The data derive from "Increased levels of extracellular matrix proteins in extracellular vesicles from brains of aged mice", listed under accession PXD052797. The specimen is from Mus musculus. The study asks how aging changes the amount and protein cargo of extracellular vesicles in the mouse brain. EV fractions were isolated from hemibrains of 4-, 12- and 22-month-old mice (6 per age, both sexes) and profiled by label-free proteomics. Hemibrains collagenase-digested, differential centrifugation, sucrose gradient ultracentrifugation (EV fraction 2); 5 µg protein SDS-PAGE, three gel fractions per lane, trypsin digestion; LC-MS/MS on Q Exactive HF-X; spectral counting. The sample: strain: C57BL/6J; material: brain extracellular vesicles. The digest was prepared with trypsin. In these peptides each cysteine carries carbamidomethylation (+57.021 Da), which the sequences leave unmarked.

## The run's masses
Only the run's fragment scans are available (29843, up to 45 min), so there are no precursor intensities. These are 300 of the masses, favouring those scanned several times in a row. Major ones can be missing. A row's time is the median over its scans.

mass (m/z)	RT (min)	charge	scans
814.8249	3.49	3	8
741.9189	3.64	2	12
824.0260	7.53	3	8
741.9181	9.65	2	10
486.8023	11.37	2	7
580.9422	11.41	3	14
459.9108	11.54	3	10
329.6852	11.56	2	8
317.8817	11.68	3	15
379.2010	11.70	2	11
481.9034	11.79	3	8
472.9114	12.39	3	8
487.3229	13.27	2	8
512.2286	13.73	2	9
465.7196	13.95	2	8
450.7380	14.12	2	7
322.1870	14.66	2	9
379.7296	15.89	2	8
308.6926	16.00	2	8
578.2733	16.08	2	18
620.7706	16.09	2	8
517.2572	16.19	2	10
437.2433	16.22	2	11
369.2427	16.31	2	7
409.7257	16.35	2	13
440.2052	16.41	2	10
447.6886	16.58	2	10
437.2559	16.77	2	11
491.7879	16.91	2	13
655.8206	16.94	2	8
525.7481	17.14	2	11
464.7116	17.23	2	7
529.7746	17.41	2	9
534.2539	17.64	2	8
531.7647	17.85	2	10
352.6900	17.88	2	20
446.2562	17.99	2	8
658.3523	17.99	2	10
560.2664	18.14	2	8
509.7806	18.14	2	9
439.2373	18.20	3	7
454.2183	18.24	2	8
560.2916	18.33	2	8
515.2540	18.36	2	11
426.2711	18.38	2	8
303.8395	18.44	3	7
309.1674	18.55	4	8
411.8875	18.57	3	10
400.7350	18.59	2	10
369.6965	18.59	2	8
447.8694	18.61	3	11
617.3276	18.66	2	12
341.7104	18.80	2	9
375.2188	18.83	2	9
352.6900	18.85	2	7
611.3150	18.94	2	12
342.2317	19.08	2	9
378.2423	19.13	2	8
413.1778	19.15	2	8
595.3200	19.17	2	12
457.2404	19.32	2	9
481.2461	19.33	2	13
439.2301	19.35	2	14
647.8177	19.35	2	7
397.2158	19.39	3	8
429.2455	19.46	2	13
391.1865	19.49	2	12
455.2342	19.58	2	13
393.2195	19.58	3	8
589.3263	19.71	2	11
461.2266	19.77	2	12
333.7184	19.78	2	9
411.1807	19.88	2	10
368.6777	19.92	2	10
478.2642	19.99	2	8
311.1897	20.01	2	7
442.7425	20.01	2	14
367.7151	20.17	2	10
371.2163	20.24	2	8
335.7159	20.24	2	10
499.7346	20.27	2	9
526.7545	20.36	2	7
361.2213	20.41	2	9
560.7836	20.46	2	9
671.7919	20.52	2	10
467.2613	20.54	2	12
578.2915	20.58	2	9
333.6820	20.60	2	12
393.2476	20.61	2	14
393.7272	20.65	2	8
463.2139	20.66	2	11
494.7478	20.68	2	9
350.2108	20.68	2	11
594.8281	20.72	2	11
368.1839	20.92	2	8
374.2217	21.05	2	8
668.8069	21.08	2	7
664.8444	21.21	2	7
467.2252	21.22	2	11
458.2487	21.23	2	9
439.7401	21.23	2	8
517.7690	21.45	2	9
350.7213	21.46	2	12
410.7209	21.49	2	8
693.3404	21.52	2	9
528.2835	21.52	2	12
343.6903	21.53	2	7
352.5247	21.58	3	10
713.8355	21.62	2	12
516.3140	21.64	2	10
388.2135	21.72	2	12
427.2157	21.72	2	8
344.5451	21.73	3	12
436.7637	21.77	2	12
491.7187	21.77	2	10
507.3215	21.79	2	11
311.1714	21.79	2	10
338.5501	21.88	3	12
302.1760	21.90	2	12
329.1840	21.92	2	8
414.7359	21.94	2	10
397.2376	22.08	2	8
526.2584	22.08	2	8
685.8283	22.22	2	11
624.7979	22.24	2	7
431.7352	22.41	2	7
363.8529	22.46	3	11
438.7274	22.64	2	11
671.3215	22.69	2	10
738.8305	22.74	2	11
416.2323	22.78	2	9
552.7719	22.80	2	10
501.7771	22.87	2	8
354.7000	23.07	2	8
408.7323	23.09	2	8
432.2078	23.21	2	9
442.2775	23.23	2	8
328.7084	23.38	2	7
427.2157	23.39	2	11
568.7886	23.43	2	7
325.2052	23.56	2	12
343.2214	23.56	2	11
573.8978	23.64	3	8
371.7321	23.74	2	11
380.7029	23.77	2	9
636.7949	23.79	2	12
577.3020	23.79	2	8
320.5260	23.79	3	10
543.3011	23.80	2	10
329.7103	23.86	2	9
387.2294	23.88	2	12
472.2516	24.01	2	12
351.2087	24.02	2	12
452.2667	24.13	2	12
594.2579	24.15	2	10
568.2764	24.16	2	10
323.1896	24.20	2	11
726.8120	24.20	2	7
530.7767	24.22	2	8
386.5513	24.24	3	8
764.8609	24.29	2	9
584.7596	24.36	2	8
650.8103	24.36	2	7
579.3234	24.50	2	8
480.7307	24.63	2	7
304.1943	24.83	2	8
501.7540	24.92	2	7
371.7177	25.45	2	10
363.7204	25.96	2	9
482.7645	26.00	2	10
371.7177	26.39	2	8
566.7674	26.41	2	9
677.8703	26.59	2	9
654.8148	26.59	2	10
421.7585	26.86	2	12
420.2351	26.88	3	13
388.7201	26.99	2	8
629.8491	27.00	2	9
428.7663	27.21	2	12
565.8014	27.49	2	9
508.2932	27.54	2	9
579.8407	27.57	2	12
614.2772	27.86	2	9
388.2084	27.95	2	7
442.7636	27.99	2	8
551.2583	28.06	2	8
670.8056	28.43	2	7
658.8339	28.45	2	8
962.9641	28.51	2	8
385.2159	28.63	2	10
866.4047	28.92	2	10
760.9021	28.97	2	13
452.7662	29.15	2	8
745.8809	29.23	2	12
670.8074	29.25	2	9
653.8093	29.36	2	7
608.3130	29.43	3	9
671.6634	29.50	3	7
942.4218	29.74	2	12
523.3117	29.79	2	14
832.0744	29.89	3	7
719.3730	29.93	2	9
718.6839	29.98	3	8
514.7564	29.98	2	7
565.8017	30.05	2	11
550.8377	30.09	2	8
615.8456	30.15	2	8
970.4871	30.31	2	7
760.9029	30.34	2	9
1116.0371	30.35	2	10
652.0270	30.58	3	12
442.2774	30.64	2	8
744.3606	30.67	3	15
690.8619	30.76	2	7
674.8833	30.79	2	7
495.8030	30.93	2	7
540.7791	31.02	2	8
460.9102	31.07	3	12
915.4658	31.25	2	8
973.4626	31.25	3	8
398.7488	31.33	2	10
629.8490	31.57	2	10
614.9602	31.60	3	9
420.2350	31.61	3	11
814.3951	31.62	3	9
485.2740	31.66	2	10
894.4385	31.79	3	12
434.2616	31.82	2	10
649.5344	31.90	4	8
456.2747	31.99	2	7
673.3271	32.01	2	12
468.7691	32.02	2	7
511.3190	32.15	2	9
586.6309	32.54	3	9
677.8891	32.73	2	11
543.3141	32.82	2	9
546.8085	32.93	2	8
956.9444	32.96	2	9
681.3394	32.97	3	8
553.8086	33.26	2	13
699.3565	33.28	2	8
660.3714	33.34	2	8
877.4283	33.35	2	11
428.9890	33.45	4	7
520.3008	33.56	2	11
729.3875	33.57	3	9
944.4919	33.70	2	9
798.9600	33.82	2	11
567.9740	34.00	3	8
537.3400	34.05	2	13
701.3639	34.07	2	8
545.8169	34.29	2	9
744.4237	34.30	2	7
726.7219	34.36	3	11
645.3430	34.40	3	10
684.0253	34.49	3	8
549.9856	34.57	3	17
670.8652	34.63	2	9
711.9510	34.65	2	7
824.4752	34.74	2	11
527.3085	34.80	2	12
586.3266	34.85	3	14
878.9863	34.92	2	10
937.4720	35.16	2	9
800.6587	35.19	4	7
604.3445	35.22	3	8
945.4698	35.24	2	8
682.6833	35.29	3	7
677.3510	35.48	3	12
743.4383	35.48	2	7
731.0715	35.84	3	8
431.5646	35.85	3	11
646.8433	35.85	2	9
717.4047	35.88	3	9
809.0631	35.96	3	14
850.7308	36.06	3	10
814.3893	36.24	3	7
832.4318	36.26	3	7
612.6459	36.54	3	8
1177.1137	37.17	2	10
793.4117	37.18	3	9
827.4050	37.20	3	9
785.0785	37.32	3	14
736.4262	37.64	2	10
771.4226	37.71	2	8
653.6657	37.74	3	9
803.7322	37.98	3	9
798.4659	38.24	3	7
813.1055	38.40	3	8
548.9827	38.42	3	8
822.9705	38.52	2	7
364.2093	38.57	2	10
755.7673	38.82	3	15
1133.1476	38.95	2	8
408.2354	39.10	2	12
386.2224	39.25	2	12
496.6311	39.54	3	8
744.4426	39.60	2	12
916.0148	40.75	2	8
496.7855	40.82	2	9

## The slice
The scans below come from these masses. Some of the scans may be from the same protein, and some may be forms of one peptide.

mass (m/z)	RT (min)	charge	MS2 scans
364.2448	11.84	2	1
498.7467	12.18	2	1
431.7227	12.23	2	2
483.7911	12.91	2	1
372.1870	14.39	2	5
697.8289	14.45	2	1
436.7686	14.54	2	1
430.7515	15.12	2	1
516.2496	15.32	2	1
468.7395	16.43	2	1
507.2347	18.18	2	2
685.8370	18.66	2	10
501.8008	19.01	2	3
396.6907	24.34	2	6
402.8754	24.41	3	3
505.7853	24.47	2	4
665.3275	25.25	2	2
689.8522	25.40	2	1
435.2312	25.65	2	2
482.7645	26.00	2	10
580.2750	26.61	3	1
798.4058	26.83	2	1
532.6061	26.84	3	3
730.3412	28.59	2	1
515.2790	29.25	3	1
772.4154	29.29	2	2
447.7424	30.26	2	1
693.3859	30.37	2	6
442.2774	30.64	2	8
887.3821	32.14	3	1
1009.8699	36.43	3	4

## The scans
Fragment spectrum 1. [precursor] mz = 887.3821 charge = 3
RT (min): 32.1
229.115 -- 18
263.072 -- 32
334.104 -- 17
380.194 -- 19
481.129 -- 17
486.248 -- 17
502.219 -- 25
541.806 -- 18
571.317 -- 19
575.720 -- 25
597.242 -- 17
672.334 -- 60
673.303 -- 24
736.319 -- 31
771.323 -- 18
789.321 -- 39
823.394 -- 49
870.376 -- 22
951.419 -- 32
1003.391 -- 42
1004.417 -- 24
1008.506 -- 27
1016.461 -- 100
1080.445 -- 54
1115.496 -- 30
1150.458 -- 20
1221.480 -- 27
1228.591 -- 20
Proposed peptides:
1. ELHDMFMDMAM(+15.99)LVESQGEM(+15.99)IDR (prob. 65%)
2. ELHDM(+15.99)FMDMAMLVESQGEM(+15.99)IDR (prob. 15%)
3. something else (prob. 20%)
Same sequence; the site is what is uncertain.
Source protein: Syntaxin-1A (Stx1a, O35526)
Fragment annotation (top candidate): y6 at 736.319, y8 at 951.419, y9 at 1080.445, b3 at 380.194, b9 at 1150.458, b9++ at 575.720, b10 at 1221.480, y6-CH4SO at 672.334, y9-CH4SO at 1016.461, y15-NH3++ at 870.376, GEM(+15.99) internal at 334.104

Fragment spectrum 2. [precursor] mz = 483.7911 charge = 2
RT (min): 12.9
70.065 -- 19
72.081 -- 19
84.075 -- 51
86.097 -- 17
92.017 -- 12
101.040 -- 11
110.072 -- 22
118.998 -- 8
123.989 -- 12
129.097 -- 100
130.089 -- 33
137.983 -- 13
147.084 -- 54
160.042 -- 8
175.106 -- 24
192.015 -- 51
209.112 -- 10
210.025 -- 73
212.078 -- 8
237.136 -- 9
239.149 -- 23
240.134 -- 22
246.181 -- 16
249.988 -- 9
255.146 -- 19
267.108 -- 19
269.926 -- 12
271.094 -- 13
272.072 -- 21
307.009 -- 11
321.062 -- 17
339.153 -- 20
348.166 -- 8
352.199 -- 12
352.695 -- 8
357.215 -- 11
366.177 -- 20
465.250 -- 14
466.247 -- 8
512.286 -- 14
Proposed peptides:
1. QKVVHEVK (prob. 90%)
Source protein: Protein kinase C gamma type (Prkcg, P63318)
Fragment annotation: y2 at 246.181, y4 at 512.286, y1-NH3 at 130.089, y3-H2O at 357.215, b2-H2O at 239.149, b2-NH3 at 240.134, b6-H2O++ at 352.199, b6-NH3++ at 352.695, VHE-H2O internal at 348.166, VHE internal at 366.177, imm. V at 72.081, imm. H at 110.072

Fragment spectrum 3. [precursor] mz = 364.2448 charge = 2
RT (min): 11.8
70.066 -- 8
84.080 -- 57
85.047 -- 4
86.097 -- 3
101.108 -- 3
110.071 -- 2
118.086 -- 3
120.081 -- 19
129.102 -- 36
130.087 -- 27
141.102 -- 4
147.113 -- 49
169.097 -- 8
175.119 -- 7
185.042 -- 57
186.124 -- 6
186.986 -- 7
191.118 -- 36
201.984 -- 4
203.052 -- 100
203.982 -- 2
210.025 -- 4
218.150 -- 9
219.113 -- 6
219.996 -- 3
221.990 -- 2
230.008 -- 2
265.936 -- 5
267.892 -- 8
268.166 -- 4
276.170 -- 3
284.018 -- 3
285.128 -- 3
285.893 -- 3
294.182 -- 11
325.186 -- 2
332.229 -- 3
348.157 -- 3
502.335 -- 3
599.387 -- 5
Proposed peptides:
1. KPAVGKK (prob. 95%)
Source protein: Large ribosomal subunit protein uL4 (Rpl4, Q9D8E6)
Fragment annotation: y1 at 147.113, y3 at 332.229, y5 at 502.335, y6 at 599.387, y1-H2O at 129.102, y1-NH3 at 130.087, a1 at 101.108, imm. P at 70.066, imm. K-NH3 at 84.080

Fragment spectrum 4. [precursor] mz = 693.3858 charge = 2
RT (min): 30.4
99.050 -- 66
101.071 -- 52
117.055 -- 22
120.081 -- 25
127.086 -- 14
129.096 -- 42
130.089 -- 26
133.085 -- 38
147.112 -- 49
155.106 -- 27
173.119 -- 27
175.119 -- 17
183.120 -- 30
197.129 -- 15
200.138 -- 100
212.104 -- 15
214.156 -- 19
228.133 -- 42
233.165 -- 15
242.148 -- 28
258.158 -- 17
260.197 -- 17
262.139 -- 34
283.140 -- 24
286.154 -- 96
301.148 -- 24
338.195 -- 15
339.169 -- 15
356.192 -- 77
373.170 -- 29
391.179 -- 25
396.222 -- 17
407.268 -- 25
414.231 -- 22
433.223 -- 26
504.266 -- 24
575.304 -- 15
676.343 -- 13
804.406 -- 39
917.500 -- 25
Proposed peptides:
1. NLQLLGATAIEDK (prob. 99%)
Source protein: Phospholipid-transporting ATPase IA (Atp8a1, P70704) (or a close relative)
Fragment annotation: y1 at 147.112, y2 at 262.139, y3 at 391.179, y4 at 504.266, y5 at 575.304, y6 at 676.343, y8 at 804.406, y9 at 917.500, b2 at 228.133, b3 at 356.192, y3-H2O at 373.170, b3-NH3 at 339.169, a2 at 200.138, LGA internal at 242.148, GATA internal at 301.148, imm. Q at 101.071

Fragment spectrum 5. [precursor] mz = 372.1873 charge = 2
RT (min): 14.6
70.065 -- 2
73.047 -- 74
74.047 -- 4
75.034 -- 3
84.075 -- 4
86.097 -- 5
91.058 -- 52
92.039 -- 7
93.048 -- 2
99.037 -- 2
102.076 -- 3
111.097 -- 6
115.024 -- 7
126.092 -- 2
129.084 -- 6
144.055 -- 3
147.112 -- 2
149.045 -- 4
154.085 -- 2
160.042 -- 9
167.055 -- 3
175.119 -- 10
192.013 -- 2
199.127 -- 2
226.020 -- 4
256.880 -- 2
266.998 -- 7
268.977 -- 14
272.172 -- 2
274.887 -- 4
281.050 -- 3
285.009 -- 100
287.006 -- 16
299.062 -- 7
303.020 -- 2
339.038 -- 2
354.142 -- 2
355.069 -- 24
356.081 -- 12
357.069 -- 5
Proposed peptides: none found

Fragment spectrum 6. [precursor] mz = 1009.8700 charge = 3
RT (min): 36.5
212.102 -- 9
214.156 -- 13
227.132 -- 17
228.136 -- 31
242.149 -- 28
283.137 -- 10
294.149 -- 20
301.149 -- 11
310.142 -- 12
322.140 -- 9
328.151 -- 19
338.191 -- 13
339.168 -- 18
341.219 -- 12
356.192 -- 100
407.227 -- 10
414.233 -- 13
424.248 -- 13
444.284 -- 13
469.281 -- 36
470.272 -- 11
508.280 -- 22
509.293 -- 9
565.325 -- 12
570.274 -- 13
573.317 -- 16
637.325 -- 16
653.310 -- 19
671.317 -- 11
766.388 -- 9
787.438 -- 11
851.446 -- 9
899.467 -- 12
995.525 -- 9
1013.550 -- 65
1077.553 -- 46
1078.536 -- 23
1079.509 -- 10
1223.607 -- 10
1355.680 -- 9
Proposed peptides:
1. NLQLLGATAIEDKLQDQVPETIETLM(+15.99)K (prob. 90%)
Source protein: Phospholipid-transporting ATPase IA (Atp8a1, P70704)
Fragment annotation: y2 at 294.149, y3 at 407.227, y4 at 508.280, y5 at 637.325, y7 at 851.446, y9 at 1077.553, y22++ at 1223.607, b2 at 228.136, b3 at 356.192, b4 at 469.281, y4-CH4SO at 444.284, y9-CH4SO at 1013.550, b3-NH3 at 339.168, b5-NH3 at 565.325, LQ-CO internal at 214.156, LQ internal at 242.149, GATA internal at 301.149, PET-H2O internal at 310.142, PET internal at 328.151, PETIE internal at 570.274

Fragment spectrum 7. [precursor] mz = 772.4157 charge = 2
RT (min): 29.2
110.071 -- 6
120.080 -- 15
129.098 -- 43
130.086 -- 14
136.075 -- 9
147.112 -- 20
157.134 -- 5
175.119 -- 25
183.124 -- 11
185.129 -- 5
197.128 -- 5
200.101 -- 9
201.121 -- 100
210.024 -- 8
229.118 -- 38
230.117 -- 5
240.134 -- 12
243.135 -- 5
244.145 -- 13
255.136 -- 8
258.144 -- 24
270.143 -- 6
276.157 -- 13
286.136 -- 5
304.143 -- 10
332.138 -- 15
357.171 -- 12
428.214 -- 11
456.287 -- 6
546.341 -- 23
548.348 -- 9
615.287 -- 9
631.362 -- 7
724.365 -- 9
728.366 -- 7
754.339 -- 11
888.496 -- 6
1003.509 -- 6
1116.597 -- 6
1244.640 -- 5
Proposed peptides:
1. DLAGALDEKELIEK (prob. 99%)
Source protein: ADP-ribosylation factor-like protein 8A (Arl8a, Q8VEH3)
Fragment annotation: y1 at 147.112, y2 at 276.157, y5 at 631.362, y7 at 888.496, y8 at 1003.509, y9 at 1116.597, b2 at 229.118, b4 at 357.171, b5 at 428.214, y1-NH3 at 130.086, y2-H2O at 258.144, a2 at 201.121, LA-CO internal at 157.134, LA internal at 185.129, AGA internal at 200.101, EL internal at 243.135

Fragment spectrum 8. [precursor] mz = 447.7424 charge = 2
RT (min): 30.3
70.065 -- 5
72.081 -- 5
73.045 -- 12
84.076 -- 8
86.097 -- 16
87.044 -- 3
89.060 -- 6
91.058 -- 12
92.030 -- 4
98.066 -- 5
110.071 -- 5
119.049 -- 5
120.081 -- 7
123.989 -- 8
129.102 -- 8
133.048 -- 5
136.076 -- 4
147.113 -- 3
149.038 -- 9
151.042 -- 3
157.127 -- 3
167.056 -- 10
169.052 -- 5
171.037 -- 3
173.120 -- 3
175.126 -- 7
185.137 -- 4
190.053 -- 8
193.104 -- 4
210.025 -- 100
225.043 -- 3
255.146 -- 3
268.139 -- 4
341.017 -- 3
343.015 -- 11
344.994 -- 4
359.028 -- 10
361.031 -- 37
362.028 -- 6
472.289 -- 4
Proposed peptides: not identified

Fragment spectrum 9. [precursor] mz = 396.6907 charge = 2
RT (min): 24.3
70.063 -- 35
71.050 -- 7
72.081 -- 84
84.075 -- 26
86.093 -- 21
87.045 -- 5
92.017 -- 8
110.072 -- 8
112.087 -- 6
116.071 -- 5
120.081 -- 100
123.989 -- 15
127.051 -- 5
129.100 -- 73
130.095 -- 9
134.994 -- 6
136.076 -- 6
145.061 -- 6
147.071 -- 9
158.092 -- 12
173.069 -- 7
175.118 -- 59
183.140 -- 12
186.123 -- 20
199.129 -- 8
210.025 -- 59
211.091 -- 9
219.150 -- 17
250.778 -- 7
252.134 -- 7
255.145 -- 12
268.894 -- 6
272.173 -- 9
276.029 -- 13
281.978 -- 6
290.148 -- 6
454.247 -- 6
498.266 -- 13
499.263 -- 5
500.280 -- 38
Proposed peptides: none found

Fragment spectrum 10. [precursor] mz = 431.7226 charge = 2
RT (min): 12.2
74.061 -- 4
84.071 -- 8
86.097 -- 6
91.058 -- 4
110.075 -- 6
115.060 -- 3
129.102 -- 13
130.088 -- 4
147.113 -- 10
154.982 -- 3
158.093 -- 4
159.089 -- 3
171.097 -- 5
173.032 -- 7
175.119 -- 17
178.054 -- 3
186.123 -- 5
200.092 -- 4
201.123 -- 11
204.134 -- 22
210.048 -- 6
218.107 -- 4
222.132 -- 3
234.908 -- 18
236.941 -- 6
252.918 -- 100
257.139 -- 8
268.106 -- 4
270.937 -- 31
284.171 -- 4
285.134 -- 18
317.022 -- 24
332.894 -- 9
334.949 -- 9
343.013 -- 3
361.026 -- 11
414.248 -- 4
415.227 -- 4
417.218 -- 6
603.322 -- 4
Proposed peptides:
1. ASTSVQNR (prob. 90%)
Source protein: Phospholipid-transporting ATPase IA (Atp8a1, P70704)
Fragment annotation: y1 at 175.119, y3 at 417.218, y5 at 603.322, y1-NH3 at 158.093, imm. T at 74.061

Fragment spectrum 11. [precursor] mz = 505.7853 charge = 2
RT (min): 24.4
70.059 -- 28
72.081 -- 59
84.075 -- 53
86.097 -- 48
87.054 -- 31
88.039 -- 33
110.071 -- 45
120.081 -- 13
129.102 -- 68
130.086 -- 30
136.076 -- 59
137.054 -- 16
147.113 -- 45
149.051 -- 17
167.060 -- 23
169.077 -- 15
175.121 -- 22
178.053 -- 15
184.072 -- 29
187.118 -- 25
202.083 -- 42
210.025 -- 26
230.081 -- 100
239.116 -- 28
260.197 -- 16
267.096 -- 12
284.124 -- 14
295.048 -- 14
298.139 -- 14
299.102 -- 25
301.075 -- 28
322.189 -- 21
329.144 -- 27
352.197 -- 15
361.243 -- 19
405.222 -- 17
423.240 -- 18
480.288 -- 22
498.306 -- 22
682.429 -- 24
Proposed peptides:
1. NDVAIHTLK (prob. 99%)
Source protein: T-cell immunomodulatory protein (Itfg1, Q99KW9)
Fragment annotation: y1 at 147.113, y2 at 260.197, y3 at 361.243, y4 at 498.306, y6 at 682.429, b2 at 230.081, b3 at 329.144, y1-H2O at 129.102, y1-NH3 at 130.086, y4-H2O at 480.288, a1 at 87.054, a2 at 202.083, HT internal at 239.116, AIH internal at 322.189, IHT internal at 352.197, imm. V at 72.081, imm. L/I at 86.097, imm. D at 88.039, imm. H at 110.071

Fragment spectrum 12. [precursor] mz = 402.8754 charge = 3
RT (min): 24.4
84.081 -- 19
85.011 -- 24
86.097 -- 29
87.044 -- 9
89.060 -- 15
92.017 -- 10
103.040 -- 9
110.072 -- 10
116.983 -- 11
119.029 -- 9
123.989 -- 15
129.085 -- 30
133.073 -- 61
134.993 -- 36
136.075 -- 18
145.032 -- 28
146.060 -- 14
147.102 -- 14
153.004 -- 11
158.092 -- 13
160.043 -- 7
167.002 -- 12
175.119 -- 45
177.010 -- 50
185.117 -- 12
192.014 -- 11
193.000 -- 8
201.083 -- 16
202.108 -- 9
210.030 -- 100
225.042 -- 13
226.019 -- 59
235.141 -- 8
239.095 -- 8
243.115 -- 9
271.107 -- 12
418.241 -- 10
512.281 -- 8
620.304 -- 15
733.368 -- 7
Proposed peptides:
1. NPYVLSDKDR (prob. 90%)
Source protein: Leucyl-cystinyl aminopeptidase (Lnpep, Q8C129)
Fragment annotation: y1 at 175.119, y3 at 418.241, y5 at 620.304, y1-NH3 at 158.092, imm. K-NH3 at 84.081, imm. L/I at 86.097, imm. Y at 136.075

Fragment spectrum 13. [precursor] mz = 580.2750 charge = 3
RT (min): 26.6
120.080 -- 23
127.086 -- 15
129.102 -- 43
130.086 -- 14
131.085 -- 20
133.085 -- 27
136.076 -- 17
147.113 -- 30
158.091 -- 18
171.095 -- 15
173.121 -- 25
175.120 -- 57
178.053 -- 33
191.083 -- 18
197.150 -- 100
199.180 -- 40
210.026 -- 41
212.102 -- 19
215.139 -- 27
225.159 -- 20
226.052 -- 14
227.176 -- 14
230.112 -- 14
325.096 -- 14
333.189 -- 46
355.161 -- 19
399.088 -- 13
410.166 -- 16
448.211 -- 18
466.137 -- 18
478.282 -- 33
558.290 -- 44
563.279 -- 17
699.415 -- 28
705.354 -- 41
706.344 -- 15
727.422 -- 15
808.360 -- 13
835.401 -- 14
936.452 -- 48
Proposed peptides:
1. NM(+15.99)GM(+15.99)IVINEGSLDGTR (prob. 90%)
Source protein: Phospholipid-transporting ATPase IA (Atp8a1, P70704)
Fragment annotation: y1 at 175.120, y3 at 333.189, y4 at 448.211, y7 at 705.354, b4 at 466.137, y1-NH3 at 158.091

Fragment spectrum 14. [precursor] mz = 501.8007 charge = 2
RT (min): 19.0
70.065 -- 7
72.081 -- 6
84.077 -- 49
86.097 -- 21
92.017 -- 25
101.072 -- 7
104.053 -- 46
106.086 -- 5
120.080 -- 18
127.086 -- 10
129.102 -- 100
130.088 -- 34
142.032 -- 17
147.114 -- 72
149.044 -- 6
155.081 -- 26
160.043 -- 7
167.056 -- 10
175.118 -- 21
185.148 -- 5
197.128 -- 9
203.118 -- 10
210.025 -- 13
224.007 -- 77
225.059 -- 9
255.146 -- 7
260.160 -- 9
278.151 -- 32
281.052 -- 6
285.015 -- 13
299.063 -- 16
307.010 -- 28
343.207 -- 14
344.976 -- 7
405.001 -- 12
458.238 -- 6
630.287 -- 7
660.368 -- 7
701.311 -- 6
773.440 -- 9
Proposed peptides: unassigned

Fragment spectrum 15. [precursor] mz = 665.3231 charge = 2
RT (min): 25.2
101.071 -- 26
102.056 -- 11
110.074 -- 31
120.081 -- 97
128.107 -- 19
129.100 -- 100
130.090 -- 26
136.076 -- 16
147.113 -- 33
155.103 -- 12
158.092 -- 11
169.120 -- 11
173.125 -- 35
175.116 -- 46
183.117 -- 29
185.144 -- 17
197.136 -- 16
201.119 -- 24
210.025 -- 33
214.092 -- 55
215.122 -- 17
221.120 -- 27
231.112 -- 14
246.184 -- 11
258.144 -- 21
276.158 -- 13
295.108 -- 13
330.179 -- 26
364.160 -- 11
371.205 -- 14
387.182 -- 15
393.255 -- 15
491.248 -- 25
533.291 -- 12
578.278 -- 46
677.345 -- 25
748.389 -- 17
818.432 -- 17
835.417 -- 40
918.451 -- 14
Proposed peptides:
1. VTFM(+15.99)SAVSSQEK (prob. 99%)
Source protein: Leucyl-cystinyl aminopeptidase (Lnpep, Q8C129)
Fragment annotation: y1 at 147.113, y2 at 276.158, y4 at 491.248, y5 at 578.278, y6 at 677.345, y7 at 748.389, y8 at 835.417, y2-H2O at 258.144, y3-NH3 at 387.182, y9-CH4SO at 918.451, b3-H2O at 330.179, a2 at 173.125, imm. Q at 101.071, imm. E at 102.056, imm. F at 120.081

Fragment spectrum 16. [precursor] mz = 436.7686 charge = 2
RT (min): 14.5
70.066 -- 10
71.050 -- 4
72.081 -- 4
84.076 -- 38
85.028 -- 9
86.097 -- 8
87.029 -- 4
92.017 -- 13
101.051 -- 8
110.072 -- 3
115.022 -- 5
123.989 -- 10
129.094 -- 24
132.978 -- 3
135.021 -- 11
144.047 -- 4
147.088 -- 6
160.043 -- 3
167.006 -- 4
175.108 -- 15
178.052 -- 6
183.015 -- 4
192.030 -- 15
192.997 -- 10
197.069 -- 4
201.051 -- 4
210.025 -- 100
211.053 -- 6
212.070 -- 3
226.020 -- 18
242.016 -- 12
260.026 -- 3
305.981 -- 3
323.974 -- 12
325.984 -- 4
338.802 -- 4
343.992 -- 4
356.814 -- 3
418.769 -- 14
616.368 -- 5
Proposed peptides:
1. KQTQVLR (prob. 60%)
2. something else (prob. 40%)
Source protein: Phospholipid-transporting ATPase IA (Atp8a1, P70704), if the peptide is right
Fragment annotation: y5 at 616.368, imm. V at 72.081, imm. L/I at 86.097

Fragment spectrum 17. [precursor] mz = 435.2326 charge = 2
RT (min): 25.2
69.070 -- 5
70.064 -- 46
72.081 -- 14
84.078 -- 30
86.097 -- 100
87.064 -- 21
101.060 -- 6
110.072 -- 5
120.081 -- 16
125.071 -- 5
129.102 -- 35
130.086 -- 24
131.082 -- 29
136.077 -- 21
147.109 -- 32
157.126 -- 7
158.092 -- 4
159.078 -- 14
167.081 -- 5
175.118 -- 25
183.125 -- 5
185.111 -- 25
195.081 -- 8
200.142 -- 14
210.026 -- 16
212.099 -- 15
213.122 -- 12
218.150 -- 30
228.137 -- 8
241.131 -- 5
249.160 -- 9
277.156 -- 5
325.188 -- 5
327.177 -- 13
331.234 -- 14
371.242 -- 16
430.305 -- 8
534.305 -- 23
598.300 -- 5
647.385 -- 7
Proposed peptides:
1. SAIYLM(+15.99)R (prob. 90%)
Source protein: T-cell immunomodulatory protein (Itfg1, Q99KW9)
Fragment annotation: y1 at 175.118, y4 at 598.300, b2 at 159.078, y1-NH3 at 158.092, y3-CH4SO at 371.242, y4-CH4SO at 534.305, y5-CH4SO at 647.385, a2 at 131.082, imm. L/I at 86.097, imm. Y at 136.077

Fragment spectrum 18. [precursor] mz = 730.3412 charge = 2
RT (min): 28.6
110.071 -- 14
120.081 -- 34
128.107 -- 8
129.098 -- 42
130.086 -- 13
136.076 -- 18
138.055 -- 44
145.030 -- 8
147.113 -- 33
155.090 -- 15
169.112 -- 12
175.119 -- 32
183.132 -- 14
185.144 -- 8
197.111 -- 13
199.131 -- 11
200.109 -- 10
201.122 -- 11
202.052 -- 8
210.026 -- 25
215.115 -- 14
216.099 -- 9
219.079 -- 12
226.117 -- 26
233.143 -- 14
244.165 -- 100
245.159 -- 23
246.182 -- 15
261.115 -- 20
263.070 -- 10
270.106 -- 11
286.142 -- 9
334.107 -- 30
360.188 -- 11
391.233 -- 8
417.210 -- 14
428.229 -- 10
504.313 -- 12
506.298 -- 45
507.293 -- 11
Proposed peptides:
1. AM(+15.99)DLTGFSDPYVK (prob. 90%)
Source protein: Synaptotagmin-3 (Syt3, O35681)
Fragment annotation: y1 at 147.113, y2 at 246.182, y4 at 506.298, b2 at 219.079, b3 at 334.107, y1-NH3 at 130.086, y3-H2O at 391.233, imm. F at 120.081, imm. Y at 136.076

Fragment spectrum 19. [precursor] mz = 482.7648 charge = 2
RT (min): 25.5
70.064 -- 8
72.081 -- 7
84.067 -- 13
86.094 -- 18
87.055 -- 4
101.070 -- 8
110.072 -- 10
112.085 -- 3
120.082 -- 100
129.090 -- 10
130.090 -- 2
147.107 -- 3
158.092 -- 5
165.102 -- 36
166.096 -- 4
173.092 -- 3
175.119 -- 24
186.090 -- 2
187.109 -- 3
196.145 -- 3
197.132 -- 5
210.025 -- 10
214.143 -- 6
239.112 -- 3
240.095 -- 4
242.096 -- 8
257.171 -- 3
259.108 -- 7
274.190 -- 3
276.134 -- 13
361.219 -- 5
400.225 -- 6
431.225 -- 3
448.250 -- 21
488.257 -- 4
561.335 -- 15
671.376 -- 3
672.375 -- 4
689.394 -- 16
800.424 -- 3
Proposed peptides:
1. FQQISSVR (prob. 99%)
Source protein: Synaptogyrin-3 (Syngr3, Q8R191)
Fragment annotation: y1 at 175.119, y2 at 274.190, y3 at 361.219, y4 at 448.250, y5 at 561.335, y6 at 689.394, b2 at 276.134, y1-NH3 at 158.092, y4-NH3 at 431.225, y6-H2O at 671.376, y7-NH3 at 800.424, y7-H2O++ at 400.225, b2-NH3 at 259.108, SV internal at 187.109, imm. V at 72.081, imm. L/I at 86.094, imm. Q at 101.070, imm. R-NH3 at 112.085, imm. F at 120.082

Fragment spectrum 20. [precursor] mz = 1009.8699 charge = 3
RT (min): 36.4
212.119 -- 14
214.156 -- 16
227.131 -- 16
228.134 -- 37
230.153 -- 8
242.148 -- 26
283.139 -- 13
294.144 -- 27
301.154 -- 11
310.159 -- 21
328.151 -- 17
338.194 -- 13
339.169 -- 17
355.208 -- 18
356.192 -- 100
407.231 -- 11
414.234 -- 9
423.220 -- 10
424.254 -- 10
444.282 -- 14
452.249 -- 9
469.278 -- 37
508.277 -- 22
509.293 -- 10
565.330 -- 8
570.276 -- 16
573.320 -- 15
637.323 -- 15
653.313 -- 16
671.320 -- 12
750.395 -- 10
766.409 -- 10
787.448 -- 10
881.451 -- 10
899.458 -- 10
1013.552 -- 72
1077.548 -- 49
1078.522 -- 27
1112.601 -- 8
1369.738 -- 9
Same precursor as scan 6 and at about the same time. Recurring here: that scan's b2, b3, b4, y2, y3, y4, y5 and y9.
Proposed peptides:
1. NLQLLGATAIEDKLQDQVPETIETLM(+15.99)K (prob. 90%)
Source protein: Phospholipid-transporting ATPase IA (Atp8a1, P70704)
Fragment annotation: y2 at 294.144, y3 at 407.231, y4 at 508.277, y5 at 637.323, y6 at 750.395, y9 at 1077.548, b2 at 228.134, b3 at 356.192, b4 at 469.278, y4-CH4SO at 444.282, y5-CH4SO at 573.320, y5-H2O++ at 310.159, y7-CH4SO at 787.448, y9-CH4SO at 1013.552, b3-NH3 at 339.169, b4-NH3 at 452.249, b5-NH3 at 565.330, LQ-CO internal at 214.156, LQ internal at 242.148, PET internal at 328.151, PETIE internal at 570.276, PETIET internal at 671.320

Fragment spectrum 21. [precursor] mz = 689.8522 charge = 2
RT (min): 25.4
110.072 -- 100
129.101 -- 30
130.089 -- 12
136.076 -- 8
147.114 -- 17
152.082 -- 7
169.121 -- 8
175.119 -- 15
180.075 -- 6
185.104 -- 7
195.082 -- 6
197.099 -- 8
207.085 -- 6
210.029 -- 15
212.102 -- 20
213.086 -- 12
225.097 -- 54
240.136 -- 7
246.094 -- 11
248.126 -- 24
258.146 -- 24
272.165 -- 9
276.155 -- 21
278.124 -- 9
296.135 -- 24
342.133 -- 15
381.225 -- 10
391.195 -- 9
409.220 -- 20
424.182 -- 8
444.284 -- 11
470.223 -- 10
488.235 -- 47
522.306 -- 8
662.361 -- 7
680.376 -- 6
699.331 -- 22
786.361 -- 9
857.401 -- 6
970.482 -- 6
Proposed peptides:
1. HSAILASPNPDEK (prob. 99%)
Source protein: Syntaxin-1A (Stx1a, O35526)
Fragment annotation: y1 at 147.114, y2 at 276.155, y4 at 488.235, y6 at 699.331, y7 at 786.361, y8 at 857.401, y9 at 970.482, b2 at 225.097, b3 at 296.135, b4 at 409.220, b5 at 522.306, b7 at 680.376, y1-H2O at 129.101, y2-H2O at 258.146, y4-H2O at 470.223, b2-H2O at 207.085, b3-H2O at 278.124, b7-H2O at 662.361, a4 at 381.225, PN internal at 212.102, PD internal at 213.086, PNPD internal at 424.182, imm. H at 110.072

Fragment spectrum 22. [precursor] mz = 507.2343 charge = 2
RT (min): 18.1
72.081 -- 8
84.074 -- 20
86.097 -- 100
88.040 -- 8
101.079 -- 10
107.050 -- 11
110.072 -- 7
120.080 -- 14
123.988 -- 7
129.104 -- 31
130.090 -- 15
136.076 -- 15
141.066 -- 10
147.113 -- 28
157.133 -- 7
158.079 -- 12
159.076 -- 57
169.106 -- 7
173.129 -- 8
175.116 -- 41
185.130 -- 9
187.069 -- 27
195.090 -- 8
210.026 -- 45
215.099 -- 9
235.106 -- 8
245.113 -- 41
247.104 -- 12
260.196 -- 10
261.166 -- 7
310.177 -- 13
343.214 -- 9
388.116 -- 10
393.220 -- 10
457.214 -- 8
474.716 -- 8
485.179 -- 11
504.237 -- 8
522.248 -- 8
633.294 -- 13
Proposed peptides:
1. DALQEM(+15.99)YK (prob. 99%)
Source protein: 1-acyl-sn-glycerol-3-phosphate acyltransferase gamma (Agpat3, Q9D517)
Fragment annotation: y1 at 147.113, y2 at 310.177, y3 at 457.214, b2 at 187.069, y1-H2O at 129.104, a1 at 88.040, a2 at 159.076, imm. L/I at 86.097, imm. Y at 136.076

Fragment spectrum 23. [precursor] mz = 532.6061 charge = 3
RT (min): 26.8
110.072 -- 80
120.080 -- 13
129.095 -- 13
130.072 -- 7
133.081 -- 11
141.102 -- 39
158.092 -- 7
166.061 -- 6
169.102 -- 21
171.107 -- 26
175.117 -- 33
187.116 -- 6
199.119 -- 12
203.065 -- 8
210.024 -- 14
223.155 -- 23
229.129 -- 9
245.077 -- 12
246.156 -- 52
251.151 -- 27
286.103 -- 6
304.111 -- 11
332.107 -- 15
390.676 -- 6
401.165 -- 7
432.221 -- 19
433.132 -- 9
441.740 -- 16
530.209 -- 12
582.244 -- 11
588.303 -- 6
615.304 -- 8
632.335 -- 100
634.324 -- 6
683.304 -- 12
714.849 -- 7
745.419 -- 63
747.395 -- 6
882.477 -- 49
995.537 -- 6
Proposed peptides:
1. APTSDEIHITVGEAR (prob. 90%)
Source protein: Protein kinase C gamma type (Prkcg, P63318)
Fragment annotation: y1 at 175.117, y2 at 246.156, y4 at 432.221, y6 at 632.335, y7 at 745.419, y8 at 882.477, y8++ at 441.740, y1-NH3 at 158.092, y2-NH3 at 229.129, y6-NH3 at 615.304, a2 at 141.102, SD internal at 203.065, IH-CO internal at 223.155, DE internal at 245.077, IH internal at 251.151, TSD-H2O internal at 286.103, TSD internal at 304.111, SDE internal at 332.107, PTSD internal at 401.165, PTSDE internal at 530.209, imm. H at 110.072

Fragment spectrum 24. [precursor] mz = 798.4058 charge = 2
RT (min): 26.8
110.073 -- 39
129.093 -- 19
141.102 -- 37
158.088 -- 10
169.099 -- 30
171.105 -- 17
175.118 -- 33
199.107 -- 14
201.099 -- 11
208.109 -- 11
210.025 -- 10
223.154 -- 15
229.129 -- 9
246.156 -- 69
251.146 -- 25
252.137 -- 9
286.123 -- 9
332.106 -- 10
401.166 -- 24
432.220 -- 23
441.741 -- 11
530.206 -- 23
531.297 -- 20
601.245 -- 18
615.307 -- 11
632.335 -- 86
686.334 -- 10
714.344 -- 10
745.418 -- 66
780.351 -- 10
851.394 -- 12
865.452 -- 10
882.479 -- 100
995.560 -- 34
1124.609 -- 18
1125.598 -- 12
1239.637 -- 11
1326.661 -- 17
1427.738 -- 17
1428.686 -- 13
Same neutral mass as scan 23, in a different charge state and at about the same time. The peaks in common include that scan's y1, y2, y4, y6, y7, y8 and y8++.
Proposed peptides:
1. APTSDEIHITVGEAR (prob. 99%)
Source protein: Protein kinase C gamma type (Prkcg, P63318)
Fragment annotation: y1 at 175.118, y2 at 246.156, y4 at 432.220, y5 at 531.297, y6 at 632.335, y7 at 745.418, y8 at 882.479, y8++ at 441.741, y9 at 995.560, y10 at 1124.609, y11 at 1239.637, y12 at 1326.661, y13 at 1427.738, b2 at 169.099, b6 at 601.245, b7 at 714.344, b8 at 851.394, y2-NH3 at 229.129, y6-NH3 at 615.307, y8-NH3 at 865.452, b3-H2O at 252.137, a2 at 141.102, a7 at 686.334, PT internal at 199.107, SDE internal at 332.106, PTSD internal at 401.166, PTSDE internal at 530.206, imm. H at 110.073

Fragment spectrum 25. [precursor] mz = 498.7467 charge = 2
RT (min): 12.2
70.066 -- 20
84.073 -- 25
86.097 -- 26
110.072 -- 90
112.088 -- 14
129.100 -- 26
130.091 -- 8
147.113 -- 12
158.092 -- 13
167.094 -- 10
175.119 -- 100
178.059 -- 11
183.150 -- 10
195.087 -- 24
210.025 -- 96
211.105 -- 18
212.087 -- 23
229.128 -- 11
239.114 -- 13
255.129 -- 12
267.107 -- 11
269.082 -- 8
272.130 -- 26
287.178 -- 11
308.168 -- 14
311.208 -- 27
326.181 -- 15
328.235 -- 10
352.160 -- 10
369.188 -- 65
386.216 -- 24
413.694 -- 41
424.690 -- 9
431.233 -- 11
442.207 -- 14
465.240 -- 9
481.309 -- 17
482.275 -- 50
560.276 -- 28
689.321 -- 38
Proposed peptides:
1. LGHEEQQR (prob. 99%)
Source protein: Reticulocalbin-2 (Rcn2, Q8BP92)
Fragment annotation: y1 at 175.119, y3 at 431.233, y4 at 560.276, y5 at 689.321, y6++ at 413.694, y7++ at 442.207, b3 at 308.168, y1-NH3 at 158.092, y4-NH3++ at 272.130, GH-CO internal at 167.094, GH internal at 195.087, HE-CO internal at 239.114, HE internal at 267.107, imm. L/I at 86.097, imm. H at 110.072, imm. R-NH3 at 112.088

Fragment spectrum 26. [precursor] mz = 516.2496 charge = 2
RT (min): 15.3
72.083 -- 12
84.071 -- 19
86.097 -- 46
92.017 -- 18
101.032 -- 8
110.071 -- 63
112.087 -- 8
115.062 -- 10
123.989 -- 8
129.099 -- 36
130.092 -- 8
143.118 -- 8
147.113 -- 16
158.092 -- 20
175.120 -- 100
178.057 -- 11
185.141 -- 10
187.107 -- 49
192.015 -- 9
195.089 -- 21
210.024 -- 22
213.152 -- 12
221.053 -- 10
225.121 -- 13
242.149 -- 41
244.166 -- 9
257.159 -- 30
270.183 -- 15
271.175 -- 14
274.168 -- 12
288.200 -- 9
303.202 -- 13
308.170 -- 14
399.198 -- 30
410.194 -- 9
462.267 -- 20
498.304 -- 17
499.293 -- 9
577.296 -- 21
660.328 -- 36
Proposed peptides:
1. LGHM(+15.99)DLSSR (prob. 99%)
Source protein: Leucyl-cystinyl aminopeptidase (Lnpep, Q8C129)
Fragment annotation: y1 at 175.120, y4 at 462.267, y5 at 577.296, b3 at 308.170, y1-NH3 at 158.092, y6-CH4SO at 660.328, a2 at 143.118, imm. L/I at 86.097, imm. H at 110.071, imm. R-NH3 at 112.087

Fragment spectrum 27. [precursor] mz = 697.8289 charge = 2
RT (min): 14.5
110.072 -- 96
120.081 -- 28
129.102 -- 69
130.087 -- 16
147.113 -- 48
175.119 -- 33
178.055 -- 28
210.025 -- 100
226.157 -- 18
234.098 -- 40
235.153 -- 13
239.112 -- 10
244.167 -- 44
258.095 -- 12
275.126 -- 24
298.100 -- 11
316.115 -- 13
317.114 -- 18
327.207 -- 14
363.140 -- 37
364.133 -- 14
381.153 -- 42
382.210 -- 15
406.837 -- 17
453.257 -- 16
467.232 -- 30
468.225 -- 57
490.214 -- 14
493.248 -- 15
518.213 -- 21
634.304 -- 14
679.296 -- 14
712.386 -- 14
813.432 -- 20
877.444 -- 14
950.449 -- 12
Proposed peptides:
1. NEHHTALSNM(+15.99)PK (prob. 90%)
Source protein: Leucyl-cystinyl aminopeptidase (Lnpep, Q8C129)
Fragment annotation: y1 at 147.113, y2 at 244.167, y8 at 877.444, b3 at 381.153, b4 at 518.213, y1-H2O at 129.102, y1-NH3 at 130.087, y2-H2O at 226.157, b3-H2O at 363.140, a4 at 490.214, imm. H at 110.072

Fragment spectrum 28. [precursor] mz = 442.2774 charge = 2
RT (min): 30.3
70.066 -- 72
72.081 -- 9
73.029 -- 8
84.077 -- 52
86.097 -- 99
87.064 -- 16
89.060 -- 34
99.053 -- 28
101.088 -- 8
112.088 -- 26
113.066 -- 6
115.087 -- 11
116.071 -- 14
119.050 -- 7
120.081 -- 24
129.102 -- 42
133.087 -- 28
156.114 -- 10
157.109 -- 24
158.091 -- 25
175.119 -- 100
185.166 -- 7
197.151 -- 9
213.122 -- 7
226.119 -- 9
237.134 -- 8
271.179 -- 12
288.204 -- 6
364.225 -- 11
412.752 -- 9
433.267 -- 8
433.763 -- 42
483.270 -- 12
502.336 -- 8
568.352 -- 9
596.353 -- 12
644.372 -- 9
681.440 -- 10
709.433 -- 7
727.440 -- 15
Proposed peptides:
1. RPQTLLR (prob. 99%)
Source protein: Synaptogyrin-3 (Syngr3, Q8R191)
Fragment annotation: y1 at 175.119, y2 at 288.204, y4 at 502.336, y6 at 727.440, y6++ at 364.225, b4 at 483.270, b5 at 596.353, b6 at 709.433, y1-H2O at 157.109, y1-NH3 at 158.091, y2-NH3 at 271.179, b2-NH3 at 237.134, a6 at 681.440, precursor-H2O++ at 433.267, precursor-NH3++ at 433.763, PQ internal at 226.119, imm. P at 70.066, imm. L/I at 86.097, imm. R-NH3 at 112.088

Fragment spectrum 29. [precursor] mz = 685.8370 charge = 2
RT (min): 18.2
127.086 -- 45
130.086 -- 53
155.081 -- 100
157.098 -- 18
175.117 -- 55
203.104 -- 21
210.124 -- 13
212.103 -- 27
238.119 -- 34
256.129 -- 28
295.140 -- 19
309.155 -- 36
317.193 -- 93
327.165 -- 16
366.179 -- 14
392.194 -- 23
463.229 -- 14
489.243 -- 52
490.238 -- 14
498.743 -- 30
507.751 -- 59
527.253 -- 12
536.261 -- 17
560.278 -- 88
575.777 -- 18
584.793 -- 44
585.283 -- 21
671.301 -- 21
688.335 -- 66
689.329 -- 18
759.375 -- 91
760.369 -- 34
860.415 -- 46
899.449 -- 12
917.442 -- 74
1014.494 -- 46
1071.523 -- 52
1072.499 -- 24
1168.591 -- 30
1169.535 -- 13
Proposed peptides:
1. TTPGPGTAQAGDAAR (prob. 99%)
Source protein: Synaptogyrin-3 (Syngr3, Q8R191)
Fragment annotation: y1 at 175.117, y3 at 317.193, y5 at 489.243, y6 at 560.278, y7 at 688.335, y8 at 759.375, y9 at 860.415, y10 at 917.442, y11 at 1014.494, y11++ at 507.751, y12 at 1071.523, y12++ at 536.261, y13++ at 584.793, b2 at 203.104, y7-NH3 at 671.301, y11-H2O++ at 498.743, y12-H2O++ at 527.253, y13-H2O++ at 575.777, PG-CO internal at 127.086, PG internal at 155.081, GPG internal at 212.103, TPG-H2O internal at 238.119, TPG internal at 256.129, PGPG internal at 309.155, PGTA internal at 327.165

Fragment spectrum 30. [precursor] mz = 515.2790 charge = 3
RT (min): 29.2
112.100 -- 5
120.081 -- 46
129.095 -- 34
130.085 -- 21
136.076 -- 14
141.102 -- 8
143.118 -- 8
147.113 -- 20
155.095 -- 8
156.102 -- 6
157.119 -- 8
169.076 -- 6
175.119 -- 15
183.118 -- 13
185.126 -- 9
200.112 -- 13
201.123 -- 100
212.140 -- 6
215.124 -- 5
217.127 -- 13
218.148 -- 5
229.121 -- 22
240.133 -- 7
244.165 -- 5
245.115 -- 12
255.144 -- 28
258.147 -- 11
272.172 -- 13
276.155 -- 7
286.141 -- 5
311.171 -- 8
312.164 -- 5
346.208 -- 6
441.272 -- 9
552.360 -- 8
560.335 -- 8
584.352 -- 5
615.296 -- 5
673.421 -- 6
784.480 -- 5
The same neutral mass as scan 7, in a different charge state and at about the same time. Shared peaks include scan 7's b2, y1 and y2.
Proposed peptides:
1. DLAGALDEKELIEK (prob. 60%)
2. something else (prob. 40%)
Source protein: ADP-ribosylation factor-like protein 8A (Arl8a, Q8VEH3), if the peptide is right
Fragment annotation: y1 at 147.113, y2 at 276.155, b2 at 229.121, y1-NH3 at 130.085, y2-H2O at 258.147, a2 at 201.123

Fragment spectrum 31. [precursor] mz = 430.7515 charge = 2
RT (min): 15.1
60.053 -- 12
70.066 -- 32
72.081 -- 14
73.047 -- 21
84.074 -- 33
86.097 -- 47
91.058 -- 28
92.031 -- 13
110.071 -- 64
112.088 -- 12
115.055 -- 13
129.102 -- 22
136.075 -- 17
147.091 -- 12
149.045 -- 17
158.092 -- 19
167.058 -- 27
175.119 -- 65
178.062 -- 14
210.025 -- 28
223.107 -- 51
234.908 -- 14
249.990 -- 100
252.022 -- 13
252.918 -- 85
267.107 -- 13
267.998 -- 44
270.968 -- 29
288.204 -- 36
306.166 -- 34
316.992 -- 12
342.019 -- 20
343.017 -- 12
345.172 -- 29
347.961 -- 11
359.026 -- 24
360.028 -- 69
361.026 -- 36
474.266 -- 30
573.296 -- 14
Proposed peptides:
1. RTVSEIR (prob. 90%)
Source protein: Phospholipid-transporting ATPase IA (Atp8a1, P70704)
Fragment annotation: y1 at 175.119, y2 at 288.204, b5 at 573.296, y1-NH3 at 158.092, imm. V at 72.081, imm. L/I at 86.097, imm. R-NH3 at 112.088

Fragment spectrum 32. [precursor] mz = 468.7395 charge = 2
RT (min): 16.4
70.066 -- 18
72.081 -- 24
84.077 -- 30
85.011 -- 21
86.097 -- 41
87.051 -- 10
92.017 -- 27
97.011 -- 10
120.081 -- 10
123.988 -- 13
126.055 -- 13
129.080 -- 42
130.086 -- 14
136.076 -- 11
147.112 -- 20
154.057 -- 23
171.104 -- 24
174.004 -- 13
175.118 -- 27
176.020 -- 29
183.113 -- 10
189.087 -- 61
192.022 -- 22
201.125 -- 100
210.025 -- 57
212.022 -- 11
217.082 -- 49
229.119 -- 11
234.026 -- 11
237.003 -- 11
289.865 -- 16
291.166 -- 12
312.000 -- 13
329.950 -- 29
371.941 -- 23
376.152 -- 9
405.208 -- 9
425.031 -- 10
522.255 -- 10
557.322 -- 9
Proposed peptides:
1. SEVVEM(+15.99)VK (prob. 90%)
Source protein: Phospholipid-transporting ATPase IA (Atp8a1, P70704)
Fragment annotation: y1 at 147.112, y4 at 522.255, b2 at 217.082, y1-NH3 at 130.086, a2 at 189.087, imm. V at 72.081

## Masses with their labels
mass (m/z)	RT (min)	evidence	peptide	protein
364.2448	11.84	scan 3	KPAVGKK	Rpl4
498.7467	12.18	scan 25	LGHEEQQR	Rcn2
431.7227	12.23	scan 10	ASTSVQNR	Atp8a1
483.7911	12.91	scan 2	QKVVHEVK	Prkcg
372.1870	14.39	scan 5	unassigned	-
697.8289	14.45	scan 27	NEHHTALSNM(+15.99)PK	Lnpep
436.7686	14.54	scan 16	KQTQVLR (uncertain)	Atp8a1, if the peptide is right
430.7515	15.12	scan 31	RTVSEIR	Atp8a1
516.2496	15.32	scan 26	LGHM(+15.99)DLSSR	Lnpep
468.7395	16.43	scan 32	SEVVEM(+15.99)VK	Atp8a1
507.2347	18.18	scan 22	DALQEM(+15.99)YK	Agpat3
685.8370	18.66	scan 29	TTPGPGTAQAGDAAR	Syngr3
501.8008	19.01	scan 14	unassigned	-
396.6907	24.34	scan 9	unassigned	-
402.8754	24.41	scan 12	NPYVLSDKDR	Lnpep
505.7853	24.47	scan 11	NDVAIHTLK	Itfg1
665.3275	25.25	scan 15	VTFM(+15.99)SAVSSQEK	Lnpep
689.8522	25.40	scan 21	HSAILASPNPDEK	Stx1a
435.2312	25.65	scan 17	SAIYLM(+15.99)R	Itfg1
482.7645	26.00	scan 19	FQQISSVR	Syngr3
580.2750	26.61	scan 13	NM(+15.99)GM(+15.99)IVINEGSLDGTR	Atp8a1
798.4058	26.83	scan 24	APTSDEIHITVGEAR	Prkcg
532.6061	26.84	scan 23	APTSDEIHITVGEAR	Prkcg
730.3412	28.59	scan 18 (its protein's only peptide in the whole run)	AM(+15.99)DLTGFSDPYVK	Syt3 (rests on one peptide)
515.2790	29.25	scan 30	DLAGALDEKELIEK (uncertain)	Arl8a, if the peptide is right
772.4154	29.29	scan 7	DLAGALDEKELIEK	Arl8a
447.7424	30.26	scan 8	unassigned	-
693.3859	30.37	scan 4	NLQLLGATAIEDK	Atp8a1 (or a close relative)
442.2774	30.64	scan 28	RPQTLLR	Syngr3
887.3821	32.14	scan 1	ELHDMFMDMAM(+15.99)LVESQGEM(+15.99)IDR (site uncertain)	Stx1a
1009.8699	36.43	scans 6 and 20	NLQLLGATAIEDKLQDQVPETIETLM(+15.99)K	Atp8a1

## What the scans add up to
- Scans 1 and 21: 2 peptides of Syntaxin-1A (Stx1a, O35526). These scans cover residues 58-70 and 211-232 of its 288 residues.
- Scans 2, 23 and 24: 2 peptides of Protein kinase C gamma type (Prkcg, P63318). These scans cover residues 27-34 and 167-181 of its 697 residues.
- Scans 4, 6, 10, 13, 20, 31 and 32: 6 peptides of Phospholipid-transporting ATPase IA (Atp8a1, P70704). These scans cover residues 6-12, 629-636, 650-676, 705-720 and 782-789 of its 1164 residues. 1 of the peptides could also come from a close relative. Scan 16 may belong here too.
- Scans 11 and 17: 2 peptides of T-cell immunomodulatory protein (Itfg1, Q99KW9). These scans cover residues 286-292 and 420-428 of its 610 residues.
- Scans 12, 15, 26 and 27: 4 peptides of Leucyl-cystinyl aminopeptidase (Lnpep, Q8C129). These scans cover residues 219-230, 322-333, 719-728 and 782-790 of its 1025 residues.
- Scans 19, 28 and 29: 3 peptides of Synaptogyrin-3 (Syngr3, Q8R191). These scans cover residues 23-29, 92-99 and 133-147 of its 229 residues.